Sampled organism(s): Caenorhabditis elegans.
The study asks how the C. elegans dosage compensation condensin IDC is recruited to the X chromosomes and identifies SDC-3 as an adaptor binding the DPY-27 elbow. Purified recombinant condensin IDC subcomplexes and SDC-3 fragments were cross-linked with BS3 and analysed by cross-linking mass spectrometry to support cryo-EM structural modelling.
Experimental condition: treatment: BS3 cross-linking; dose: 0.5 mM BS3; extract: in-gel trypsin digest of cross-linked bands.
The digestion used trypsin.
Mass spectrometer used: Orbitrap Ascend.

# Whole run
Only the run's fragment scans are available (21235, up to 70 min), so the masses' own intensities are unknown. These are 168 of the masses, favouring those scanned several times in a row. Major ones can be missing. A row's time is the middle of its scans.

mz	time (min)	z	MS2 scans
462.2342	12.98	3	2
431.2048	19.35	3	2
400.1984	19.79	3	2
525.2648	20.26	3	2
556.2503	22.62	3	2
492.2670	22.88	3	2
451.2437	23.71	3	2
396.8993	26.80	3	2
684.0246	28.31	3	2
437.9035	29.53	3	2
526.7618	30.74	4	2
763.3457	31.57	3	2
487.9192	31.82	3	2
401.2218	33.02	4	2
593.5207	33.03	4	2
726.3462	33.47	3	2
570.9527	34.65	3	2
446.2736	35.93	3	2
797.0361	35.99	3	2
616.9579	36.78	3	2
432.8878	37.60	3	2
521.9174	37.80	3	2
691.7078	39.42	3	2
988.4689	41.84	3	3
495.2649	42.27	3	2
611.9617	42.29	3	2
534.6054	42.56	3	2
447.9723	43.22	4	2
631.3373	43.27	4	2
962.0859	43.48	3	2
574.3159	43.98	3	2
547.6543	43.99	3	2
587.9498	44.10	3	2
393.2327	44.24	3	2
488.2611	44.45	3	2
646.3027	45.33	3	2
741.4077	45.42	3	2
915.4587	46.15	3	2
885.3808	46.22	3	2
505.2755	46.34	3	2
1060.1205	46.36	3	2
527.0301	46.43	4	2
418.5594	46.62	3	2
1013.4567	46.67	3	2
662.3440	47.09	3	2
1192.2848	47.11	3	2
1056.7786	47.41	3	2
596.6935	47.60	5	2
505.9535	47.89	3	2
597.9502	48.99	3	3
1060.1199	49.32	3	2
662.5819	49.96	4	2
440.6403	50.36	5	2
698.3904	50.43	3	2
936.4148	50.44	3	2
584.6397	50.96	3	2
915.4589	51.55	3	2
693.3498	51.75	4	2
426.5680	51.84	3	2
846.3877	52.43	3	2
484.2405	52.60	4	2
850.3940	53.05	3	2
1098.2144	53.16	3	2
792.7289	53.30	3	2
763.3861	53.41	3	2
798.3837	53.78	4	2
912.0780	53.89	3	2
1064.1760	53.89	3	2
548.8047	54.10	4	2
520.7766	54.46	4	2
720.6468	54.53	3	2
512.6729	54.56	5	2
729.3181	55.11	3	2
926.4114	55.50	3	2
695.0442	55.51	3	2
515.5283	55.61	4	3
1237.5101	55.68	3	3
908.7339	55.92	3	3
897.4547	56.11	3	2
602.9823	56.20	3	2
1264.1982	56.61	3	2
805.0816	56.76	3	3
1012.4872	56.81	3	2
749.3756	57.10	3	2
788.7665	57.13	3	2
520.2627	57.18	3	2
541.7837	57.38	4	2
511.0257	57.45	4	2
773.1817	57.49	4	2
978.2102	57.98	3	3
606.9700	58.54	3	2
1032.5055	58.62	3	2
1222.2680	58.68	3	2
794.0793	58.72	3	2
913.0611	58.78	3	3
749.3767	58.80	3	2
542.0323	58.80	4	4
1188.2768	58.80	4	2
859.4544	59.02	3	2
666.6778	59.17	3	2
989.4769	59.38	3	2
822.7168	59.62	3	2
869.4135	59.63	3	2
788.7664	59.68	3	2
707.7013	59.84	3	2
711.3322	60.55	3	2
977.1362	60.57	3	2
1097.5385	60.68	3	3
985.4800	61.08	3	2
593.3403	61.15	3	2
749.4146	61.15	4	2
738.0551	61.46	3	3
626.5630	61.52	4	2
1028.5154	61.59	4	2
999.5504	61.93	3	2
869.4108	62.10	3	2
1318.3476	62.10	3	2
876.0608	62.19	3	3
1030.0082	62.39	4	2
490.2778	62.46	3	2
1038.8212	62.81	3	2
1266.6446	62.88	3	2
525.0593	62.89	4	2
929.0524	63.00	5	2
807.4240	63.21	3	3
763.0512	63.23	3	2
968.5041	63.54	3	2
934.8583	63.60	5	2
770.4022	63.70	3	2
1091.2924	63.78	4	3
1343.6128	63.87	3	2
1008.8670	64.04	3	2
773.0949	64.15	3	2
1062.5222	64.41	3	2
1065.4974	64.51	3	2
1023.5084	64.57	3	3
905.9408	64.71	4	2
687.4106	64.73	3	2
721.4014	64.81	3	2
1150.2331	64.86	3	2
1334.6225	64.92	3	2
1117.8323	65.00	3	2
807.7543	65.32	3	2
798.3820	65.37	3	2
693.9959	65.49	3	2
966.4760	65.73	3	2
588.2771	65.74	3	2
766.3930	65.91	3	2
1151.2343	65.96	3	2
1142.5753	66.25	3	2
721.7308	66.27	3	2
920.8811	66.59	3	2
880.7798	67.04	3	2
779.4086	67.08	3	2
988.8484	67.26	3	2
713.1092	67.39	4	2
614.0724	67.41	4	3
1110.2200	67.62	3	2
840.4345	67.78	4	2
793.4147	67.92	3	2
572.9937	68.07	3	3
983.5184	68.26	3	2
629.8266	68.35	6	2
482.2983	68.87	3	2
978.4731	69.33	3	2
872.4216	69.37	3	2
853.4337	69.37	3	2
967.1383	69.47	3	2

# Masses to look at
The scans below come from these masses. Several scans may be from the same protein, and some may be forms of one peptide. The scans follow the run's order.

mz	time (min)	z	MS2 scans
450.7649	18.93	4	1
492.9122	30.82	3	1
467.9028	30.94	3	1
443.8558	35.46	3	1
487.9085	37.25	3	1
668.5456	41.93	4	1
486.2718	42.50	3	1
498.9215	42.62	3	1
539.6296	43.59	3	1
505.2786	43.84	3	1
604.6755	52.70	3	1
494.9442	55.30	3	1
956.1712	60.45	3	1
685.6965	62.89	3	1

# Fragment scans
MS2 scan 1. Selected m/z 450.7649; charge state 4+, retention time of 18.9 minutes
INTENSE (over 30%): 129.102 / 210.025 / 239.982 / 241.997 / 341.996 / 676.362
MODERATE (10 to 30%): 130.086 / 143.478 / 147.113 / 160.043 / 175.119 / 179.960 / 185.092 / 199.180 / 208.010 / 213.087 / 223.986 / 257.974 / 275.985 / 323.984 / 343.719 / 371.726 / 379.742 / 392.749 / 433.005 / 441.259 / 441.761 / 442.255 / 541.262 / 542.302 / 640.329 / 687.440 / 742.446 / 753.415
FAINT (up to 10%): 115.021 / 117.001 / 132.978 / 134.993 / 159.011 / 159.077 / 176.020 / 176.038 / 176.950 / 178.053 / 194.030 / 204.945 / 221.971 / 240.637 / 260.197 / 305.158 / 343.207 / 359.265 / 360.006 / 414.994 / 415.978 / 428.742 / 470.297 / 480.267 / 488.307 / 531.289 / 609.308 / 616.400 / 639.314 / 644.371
Explained peaks: none
Call: not identified

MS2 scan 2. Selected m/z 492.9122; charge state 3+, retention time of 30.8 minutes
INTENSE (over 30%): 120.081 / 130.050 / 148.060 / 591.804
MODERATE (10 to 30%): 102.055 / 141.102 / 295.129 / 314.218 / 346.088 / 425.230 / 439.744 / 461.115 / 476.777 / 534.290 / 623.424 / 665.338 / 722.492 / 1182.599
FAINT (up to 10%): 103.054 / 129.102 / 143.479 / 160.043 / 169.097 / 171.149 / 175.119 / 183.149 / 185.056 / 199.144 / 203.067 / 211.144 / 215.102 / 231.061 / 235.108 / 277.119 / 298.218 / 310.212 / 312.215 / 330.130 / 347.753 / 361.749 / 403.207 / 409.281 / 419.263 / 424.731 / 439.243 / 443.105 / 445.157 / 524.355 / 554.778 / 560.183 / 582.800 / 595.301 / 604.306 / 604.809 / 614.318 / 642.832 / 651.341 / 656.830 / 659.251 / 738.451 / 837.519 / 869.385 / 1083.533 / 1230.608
Explained peaks: {"y(1)": 148.06, "y(2)": 295.13, "b(2)": 314.22, "b(4)": 524.36, "b(5)": 623.42, "b(5)^2": 312.22, "b(6)": 722.49, "b(6)^2": 361.75, "b(7)": 837.52, "b(7)^2": 419.26, "b(8)^2": 476.78, "b(9)^2": 534.29, "b(10)": 1182.60, "b(10)^2": 591.80, "b(11)^2": 665.34, "y(1)-H2O": 130.05, "y(2)-H2O": 277.12, "b(10)-H2O^2": 582.80, "b(11)-NH3^2": 656.83, "internal-VV-CO": 171.15, "internal-PI-CO": 183.15, "internal-VV": 199.14, "internal-DD-CO": 203.07, "internal-PI": 211.14, "internal-VD": 215.10, "internal-DD": 231.06, "internal-PIV": 310.21, "internal-VDD": 330.13, "internal-DDD": 346.09, "internal-PIVV": 409.28, "internal-VDDD": 445.16, "internal-DDDD": 461.12, "Imm-E": 102.06, "Imm-F": 120.08}
Call: KK[+57.0215]PIVVDDDDFE (confidence 55%); alternatively K[+57.0215]KPIVVDDDDFE (confidence 10%); alternatively [+57.0215]-KKPIVVDDDDFE (confidence 5%)
Localization is not certain.

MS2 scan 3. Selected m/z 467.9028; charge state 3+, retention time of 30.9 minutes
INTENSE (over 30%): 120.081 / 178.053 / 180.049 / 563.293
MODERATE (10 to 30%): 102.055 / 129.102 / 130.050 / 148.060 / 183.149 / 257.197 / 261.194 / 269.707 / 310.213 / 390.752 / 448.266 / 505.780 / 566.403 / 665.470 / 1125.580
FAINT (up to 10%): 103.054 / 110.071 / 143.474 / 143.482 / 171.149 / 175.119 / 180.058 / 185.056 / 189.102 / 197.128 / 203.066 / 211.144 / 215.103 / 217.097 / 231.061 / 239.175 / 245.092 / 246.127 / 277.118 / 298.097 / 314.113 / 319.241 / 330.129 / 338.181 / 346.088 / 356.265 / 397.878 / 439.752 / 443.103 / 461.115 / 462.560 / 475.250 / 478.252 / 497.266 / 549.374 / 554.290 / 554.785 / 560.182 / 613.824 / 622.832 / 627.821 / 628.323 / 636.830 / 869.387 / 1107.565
Explained peaks: {"y(1)": 130.05, "y(2)": 277.12, "b(2)": 257.20, "b(2)^2": 129.10, "b(5)": 566.40, "b(6)": 665.47, "b(7)^2": 390.75, "b(8)^2": 448.27, "b(9)^2": 505.78, "b(10)": 1125.58, "b(10)^2": 563.29, "b(11)^2": 636.83, "b(5)-NH3": 549.37, "b(8)-NH3^2": 439.75, "b(9)-NH3^2": 497.27, "b(10)-H2O": 1107.57, "b(10)-H2O^2": 554.29, "b(10)-NH3^2": 554.79, "b(11)-H2O^2": 627.82, "internal-PI-CO": 183.15, "internal-DD-CO": 203.07, "internal-PI": 211.14, "internal-VD": 215.10, "internal-DD": 231.06, "internal-PIV": 310.21, "internal-VDD": 330.13, "internal-DDD": 346.09, "internal-DDDD": 461.12, "Imm-F": 120.08, "b(11)-H2O^2 13C": 628.32}
Call: KKPIVVDDDDFE[-18.0106] (confidence 55%); alternatively KKPIVVDDDD[-18.0106]FE (confidence 15%)
Localization is not certain.

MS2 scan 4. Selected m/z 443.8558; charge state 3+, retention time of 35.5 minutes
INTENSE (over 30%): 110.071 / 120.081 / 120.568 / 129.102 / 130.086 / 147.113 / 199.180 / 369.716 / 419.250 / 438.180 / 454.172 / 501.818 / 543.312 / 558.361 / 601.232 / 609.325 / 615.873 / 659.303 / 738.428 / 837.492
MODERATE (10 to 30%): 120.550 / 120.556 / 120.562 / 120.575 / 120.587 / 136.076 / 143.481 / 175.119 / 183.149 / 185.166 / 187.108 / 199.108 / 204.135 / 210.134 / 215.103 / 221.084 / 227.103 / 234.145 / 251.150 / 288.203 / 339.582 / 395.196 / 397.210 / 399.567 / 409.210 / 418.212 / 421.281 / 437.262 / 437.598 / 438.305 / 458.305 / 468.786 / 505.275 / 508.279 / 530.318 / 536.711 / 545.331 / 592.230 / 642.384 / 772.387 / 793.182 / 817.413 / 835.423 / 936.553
Explained peaks: {"y(6)": 793.18, "b(4)": 438.31, "b(4)-NH3": 421.28, "precursor-NH3^3": 438.18, "Imm-F": 120.08}
Call: KPIVVDDDDFE with a calcium ion in place of two protons (+37.947 Da) (unlocalised) (confidence 40%)

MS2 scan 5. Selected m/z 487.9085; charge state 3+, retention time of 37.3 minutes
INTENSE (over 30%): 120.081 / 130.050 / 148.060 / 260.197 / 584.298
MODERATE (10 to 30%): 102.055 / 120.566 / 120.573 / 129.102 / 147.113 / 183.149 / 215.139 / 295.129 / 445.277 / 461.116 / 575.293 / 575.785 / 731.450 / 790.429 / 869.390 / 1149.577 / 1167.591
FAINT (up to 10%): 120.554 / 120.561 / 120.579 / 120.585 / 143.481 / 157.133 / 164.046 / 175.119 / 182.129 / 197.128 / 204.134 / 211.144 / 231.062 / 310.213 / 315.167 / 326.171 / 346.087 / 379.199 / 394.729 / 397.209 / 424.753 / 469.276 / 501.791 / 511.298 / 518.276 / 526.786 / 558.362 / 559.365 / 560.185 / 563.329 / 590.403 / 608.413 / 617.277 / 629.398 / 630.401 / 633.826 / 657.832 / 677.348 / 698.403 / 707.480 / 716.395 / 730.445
Explained peaks: none
Call: unassigned

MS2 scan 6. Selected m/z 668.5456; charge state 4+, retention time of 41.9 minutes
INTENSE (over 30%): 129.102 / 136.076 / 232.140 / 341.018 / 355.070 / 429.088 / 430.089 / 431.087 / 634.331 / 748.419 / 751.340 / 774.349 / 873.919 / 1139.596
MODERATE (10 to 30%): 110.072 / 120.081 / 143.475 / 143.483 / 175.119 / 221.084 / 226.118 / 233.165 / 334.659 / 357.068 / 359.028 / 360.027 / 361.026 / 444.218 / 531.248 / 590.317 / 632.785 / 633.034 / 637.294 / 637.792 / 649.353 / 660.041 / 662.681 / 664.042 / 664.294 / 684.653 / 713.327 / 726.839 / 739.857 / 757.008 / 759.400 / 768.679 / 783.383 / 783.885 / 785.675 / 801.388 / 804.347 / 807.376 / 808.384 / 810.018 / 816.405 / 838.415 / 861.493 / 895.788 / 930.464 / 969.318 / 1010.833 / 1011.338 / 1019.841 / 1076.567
Explained peaks: none
Call: unknown

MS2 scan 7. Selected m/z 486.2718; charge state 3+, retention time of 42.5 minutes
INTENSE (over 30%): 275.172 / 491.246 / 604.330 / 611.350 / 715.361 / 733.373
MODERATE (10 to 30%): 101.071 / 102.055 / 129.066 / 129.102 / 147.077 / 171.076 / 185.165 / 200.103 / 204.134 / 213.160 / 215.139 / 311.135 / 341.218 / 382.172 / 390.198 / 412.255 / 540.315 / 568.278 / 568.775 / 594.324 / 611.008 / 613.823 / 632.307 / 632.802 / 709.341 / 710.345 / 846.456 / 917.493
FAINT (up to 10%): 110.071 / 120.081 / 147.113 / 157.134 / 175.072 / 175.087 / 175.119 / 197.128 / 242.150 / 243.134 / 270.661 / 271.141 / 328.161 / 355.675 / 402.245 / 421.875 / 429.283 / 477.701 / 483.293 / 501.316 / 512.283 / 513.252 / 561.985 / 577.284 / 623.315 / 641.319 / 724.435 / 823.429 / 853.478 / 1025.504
Explained peaks: {"y(1)": 147.11, "y(2)": 204.13, "y(3)": 275.17, "y(4)": 390.20, "y(5)": 491.25, "y(6)": 604.33, "y(7)": 733.37, "y(8)": 846.46, "y(9)": 917.49, "b(2)": 213.16, "b(3)": 341.22, "b(4)": 412.26, "b(5)": 540.32, "b(6)": 611.35, "b(7)": 724.44, "b(8)": 853.48, "y(1)-H2O": 129.10, "y(7)-H2O": 715.36, "y(12)-H2O^2": 613.82, "b(6)-NH3": 594.32, "a(2)": 185.17, "internal-AG": 129.07, "internal-LT-H2O": 197.13, "internal-QA": 200.10, "internal-LT": 215.14, "internal-LQ": 242.15, "internal-LE": 243.13, "internal-AQA": 271.14, "internal-QAQ": 328.16, "Imm-Q": 101.07, "Imm-E": 102.06}
Call: VLQAQALELTDAGK (confidence 99%)

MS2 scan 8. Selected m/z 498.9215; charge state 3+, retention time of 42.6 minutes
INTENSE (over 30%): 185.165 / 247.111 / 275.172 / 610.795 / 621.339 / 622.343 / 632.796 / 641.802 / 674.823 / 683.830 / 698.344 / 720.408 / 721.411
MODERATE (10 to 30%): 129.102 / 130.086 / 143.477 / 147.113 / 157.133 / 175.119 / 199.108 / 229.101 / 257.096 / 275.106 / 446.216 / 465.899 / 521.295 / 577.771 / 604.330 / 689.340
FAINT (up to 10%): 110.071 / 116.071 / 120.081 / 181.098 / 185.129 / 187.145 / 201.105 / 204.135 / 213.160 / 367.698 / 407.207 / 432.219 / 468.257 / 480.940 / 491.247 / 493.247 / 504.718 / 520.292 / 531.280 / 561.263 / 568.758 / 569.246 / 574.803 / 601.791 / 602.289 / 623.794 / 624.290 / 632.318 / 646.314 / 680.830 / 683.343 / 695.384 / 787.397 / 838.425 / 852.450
Against scan 7, the neutral mass is about 37.95 Da heavier. Shared peaks include scan 7's b(2), y(1), y(2), y(3), y(5) and y(6).
Explained peaks: {"y(1)": 147.11, "y(2)": 204.14, "y(3)": 275.17, "y(5)": 491.25, "y(6)": 604.33, "y(11)^2": 577.77, "y(12)^2": 641.80, "y(13)^2": 698.34, "y(13)^3": 465.90, "b(2)": 213.16, "y(1)-H2O": 129.10, "y(1)-NH3": 130.09, "y(12)-H2O^2": 632.80, "y(13)-H2O^2": 689.34, "a(2)": 185.17, "precursor-NH3^3": 493.25}
Call: VLQAQALELTDAGK and a calcium ion in place of two protons (+37.947 Da), position not fixed by the fragments (confidence 90%)

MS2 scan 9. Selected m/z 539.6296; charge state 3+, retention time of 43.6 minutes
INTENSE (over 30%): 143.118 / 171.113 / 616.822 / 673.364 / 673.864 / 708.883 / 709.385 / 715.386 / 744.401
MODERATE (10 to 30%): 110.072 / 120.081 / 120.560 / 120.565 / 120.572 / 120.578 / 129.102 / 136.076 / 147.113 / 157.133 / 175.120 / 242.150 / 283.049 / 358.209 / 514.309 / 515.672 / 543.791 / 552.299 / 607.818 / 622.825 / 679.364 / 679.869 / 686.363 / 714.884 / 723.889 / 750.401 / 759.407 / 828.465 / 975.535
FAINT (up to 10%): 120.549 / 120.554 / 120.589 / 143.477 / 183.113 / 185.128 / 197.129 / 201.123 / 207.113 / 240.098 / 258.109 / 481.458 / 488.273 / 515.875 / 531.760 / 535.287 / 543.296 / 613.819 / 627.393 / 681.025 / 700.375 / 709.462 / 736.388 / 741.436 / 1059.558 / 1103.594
Explained peaks: {"y(1)": 147.11, "y(3)": 358.21, "y(4)": 514.31, "y(5)": 627.39, "y(6)": 741.44, "y(7)": 828.47, "y(8)": 975.54, "y(8)^2": 488.27, "y(9)^2": 552.30, "y(10)^2": 616.82, "y(11)^2": 673.36, "y(12)^2": 723.89, "y(13)^2": 759.41, "b(2)": 171.11, "y(1)-H2O": 129.10, "y(9)-H2O^2": 543.30, "y(9)-NH3^2": 543.79, "y(10)-H2O^2": 607.82, "y(12)-H2O^2": 714.88, "y(13)-H2O^2": 750.40, "a(2)": 143.12, "internal-EQ-H2O": 240.10, "internal-EQ": 258.11, "Imm-F": 120.08, "y(11)^2 13C": 673.86, "y(12)-H2O^2 13C": 715.39}
Call: VATLEQFSNLRPNK (confidence 75%)

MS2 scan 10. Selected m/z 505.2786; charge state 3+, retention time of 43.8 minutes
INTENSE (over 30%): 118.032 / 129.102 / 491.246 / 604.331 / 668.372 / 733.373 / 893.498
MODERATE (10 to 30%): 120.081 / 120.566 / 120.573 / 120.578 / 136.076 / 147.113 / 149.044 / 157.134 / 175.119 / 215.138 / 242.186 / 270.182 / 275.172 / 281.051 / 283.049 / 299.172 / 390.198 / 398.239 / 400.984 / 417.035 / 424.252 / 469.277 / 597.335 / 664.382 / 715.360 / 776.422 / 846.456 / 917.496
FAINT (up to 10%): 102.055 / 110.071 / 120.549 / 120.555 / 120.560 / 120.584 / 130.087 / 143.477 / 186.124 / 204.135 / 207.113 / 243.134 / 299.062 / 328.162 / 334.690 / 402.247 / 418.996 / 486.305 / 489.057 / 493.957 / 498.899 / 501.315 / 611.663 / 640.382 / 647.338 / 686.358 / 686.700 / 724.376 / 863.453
Relative to scan 7, this peptide measures about 57.02 Da heavier. Recurring here: that scan's y(2), y(3), y(4), y(5), y(6), y(7), y(8) and y(9). Moved by the same mass: scan 7's b(2) to 270.18, b(3) to 398.24, b(4) to 469.28, b(5) to 597.34, b(6) to 668.37.
Explained peaks: {"y(1)": 147.11, "y(2)": 204.14, "y(3)": 275.17, "y(4)": 390.20, "y(5)": 491.25, "y(6)": 604.33, "y(7)": 733.37, "y(8)": 846.46, "y(9)": 917.50, "b(2)": 270.18, "b(3)": 398.24, "b(4)": 469.28, "b(5)": 597.34, "b(6)": 668.37, "y(1)-NH3": 130.09, "y(2)-H2O": 186.12, "y(7)-H2O": 715.36, "a(1)": 129.10, "a(2)": 242.19, "a(6)": 640.38, "internal-LT": 215.14, "internal-LE": 243.13, "internal-QAQ": 328.16, "Imm-E": 102.06}
Call: [+57.0215]-VLQAQALELTDAGK (confidence 70%)

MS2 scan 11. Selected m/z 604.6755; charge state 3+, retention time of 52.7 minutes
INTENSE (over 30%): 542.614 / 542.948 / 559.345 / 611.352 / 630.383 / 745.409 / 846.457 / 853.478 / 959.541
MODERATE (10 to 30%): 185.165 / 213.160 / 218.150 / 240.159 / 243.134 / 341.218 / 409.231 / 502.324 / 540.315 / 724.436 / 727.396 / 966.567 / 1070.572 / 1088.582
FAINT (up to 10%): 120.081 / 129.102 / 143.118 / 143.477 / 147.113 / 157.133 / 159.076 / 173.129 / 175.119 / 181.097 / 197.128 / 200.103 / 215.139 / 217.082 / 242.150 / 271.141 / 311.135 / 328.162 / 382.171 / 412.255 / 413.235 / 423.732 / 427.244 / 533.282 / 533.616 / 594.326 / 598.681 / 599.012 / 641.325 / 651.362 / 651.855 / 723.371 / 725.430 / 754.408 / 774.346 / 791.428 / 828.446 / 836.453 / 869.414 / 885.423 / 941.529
Explained peaks: {"y(1)": 147.11, "y(8)^2": 423.73, "y(9)": 959.54, "y(10)": 1088.58, "b(2)": 213.16, "b(3)": 341.22, "b(4)": 412.26, "b(5)": 540.32, "b(6)": 611.35, "b(7)": 724.44, "b(8)": 853.48, "b(9)": 966.57, "y(1)-H2O": 129.10, "y(9)-H2O": 941.53, "y(10)-H2O": 1070.57, "y(15)-H2O^2": 791.43, "b(6)-NH3": 594.33, "b(8)-NH3": 836.45, "a(2)": 185.17, "precursor-H2O^3": 598.68, "internal-LT-H2O": 197.13, "internal-QA": 200.10, "internal-LT": 215.14, "internal-TD": 217.08, "internal-LQ": 242.15, "internal-LE": 243.13, "internal-AQA": 271.14, "internal-QAQ": 328.16, "precursor-H2O^3 13C": 599.01}
Call: VLQAQALELTDAGK[+27.9949]AKK (confidence 40%); alternatively VLQAQALELTDAGKAK[+27.9949]K (confidence 35%)
Localization is not certain.

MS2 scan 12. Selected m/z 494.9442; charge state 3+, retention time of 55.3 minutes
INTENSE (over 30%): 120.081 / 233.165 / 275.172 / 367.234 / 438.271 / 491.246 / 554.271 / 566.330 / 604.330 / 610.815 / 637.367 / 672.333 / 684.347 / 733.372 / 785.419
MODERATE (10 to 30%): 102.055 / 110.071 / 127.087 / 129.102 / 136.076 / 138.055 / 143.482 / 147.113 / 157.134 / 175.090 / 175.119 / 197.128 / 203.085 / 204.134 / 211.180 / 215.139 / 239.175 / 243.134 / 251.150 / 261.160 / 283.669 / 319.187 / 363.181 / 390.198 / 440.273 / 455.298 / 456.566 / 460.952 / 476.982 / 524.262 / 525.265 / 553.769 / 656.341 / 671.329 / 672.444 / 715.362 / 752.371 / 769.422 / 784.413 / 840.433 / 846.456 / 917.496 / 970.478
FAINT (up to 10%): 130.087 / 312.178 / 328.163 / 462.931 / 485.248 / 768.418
Against scan 7, this peptide measures about 26.02 Da heavier. The peaks in common include that scan's y(2), y(3), y(4), y(5), y(6), y(7), y(8) and y(9). Shifted by that mass: scan 7's b(2) to 239.18, b(3) to 367.23, b(4) to 438.27, b(5) to 566.33, b(6) to 637.37.
Explained peaks: {"y(1)": 147.11, "y(2)": 204.13, "y(3)": 275.17, "y(4)": 390.20, "y(5)": 491.25, "y(6)": 604.33, "y(7)": 733.37, "y(8)": 846.46, "y(9)": 917.50, "b(2)": 239.18, "b(3)": 367.23, "b(4)": 438.27, "b(5)": 566.33, "b(6)": 637.37, "y(1)-H2O": 129.10, "y(1)-NH3": 130.09, "y(7)-H2O": 715.36, "a(2)": 211.18, "internal-LT-H2O": 197.13, "internal-LT": 215.14, "internal-LE": 243.13, "internal-QAQ": 328.16, "Imm-E": 102.06}
Call: [+26.0157]-VLQAQALELTDAGK (confidence 90%)

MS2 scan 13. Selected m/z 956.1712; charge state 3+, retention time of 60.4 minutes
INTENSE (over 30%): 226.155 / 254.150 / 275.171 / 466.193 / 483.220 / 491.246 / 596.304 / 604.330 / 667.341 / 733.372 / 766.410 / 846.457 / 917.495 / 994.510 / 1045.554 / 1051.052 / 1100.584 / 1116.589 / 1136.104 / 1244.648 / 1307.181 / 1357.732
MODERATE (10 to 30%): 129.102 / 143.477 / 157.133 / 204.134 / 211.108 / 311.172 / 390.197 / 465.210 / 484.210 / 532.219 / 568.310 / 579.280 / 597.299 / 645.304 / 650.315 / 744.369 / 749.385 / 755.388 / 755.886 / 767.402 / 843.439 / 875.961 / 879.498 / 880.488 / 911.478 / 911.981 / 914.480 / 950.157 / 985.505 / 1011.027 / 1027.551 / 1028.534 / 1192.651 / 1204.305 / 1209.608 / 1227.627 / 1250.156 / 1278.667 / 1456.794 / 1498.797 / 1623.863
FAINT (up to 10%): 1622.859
Explained peaks: none
Call: no reliable match

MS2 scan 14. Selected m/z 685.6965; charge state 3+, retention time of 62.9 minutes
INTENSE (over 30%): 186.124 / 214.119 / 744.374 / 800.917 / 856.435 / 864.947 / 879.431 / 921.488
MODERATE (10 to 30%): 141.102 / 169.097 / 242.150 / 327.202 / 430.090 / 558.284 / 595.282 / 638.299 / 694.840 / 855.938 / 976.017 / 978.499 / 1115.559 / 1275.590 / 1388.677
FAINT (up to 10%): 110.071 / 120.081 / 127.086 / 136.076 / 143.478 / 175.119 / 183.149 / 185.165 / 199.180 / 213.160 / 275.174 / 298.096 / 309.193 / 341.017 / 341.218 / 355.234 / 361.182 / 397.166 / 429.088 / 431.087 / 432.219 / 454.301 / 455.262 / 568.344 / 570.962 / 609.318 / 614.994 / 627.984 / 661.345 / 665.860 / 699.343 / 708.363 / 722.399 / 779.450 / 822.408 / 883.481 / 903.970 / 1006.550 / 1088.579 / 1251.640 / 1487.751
Explained peaks: {"y(1)": 175.12, "y(3)": 361.18, "y(4)": 432.22, "y(5)": 595.28, "y(6)": 708.36, "y(7)": 822.41, "y(8)": 879.43, "y(9)": 978.50, "y(10)": 1115.56, "y(10)^2": 558.28, "y(11)": 1275.59, "y(11)^2": 638.30, "y(12)": 1388.68, "y(12)^2": 694.84, "y(13)": 1487.75, "y(13)^2": 744.37, "y(14)^2": 800.92, "y(15)^2": 864.95, "y(16)^2": 921.49, "b(2)": 214.12, "b(3)": 327.20, "b(4)": 455.26, "b(5)": 568.34, "y(15)-H2O^2": 855.94, "y(15)-NH3^2": 856.44, "b(3)-H2O": 309.19, "b(13)-NH3^2": 722.40, "a(2)": 186.12, "internal-VL-CO": 185.17, "internal-VL": 213.16, "internal-LQ": 242.15, "internal-C[+57.0215]H": 298.10, "internal-VLQ": 341.22, "internal-LQL": 355.23, "internal-C[+57.0215]HV": 397.17, "internal-VLQL": 454.30, "Imm-H": 110.07, "Imm-Y": 136.08}
Call: NVLQLVIC[+57.0215]HVGNLYAGER (confidence 75%)

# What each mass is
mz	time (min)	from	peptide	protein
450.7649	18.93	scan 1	unknown	-
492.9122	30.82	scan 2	KK[+57.0215]PIVVDDDDFE (uncertain)	mix-1, if the peptide is right
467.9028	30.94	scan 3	KKPIVVDDDDFE[-18.0106] (uncertain)	mix-1, if the peptide is right
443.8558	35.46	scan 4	KPIVVDDDDFE with a calcium ion in place of two protons (+37.947 Da); the site is not settled (only a guess)	mix-1, if the peptide is right
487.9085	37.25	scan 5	unknown	-
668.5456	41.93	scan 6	unknown	-
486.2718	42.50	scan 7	VLQAQALELTDAGK	mix-1
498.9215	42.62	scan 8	VLQAQALELTDAGK with a calcium ion in place of two protons (+37.947 Da) (unlocalised)	mix-1
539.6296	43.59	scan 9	VATLEQFSNLRPNK (uncertain)	-
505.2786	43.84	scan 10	[+57.0215]-VLQAQALELTDAGK (uncertain)	mix-1, if the peptide is right
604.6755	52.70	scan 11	VLQAQALELTDAGK[+27.9949]AKK (only a guess)	mix-1, if the peptide is right
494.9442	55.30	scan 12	[+26.0157]-VLQAQALELTDAGK	mix-1
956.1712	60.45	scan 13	unknown	-
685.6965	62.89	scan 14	NVLQLVIC[+57.0215]HVGNLYAGER (uncertain)	-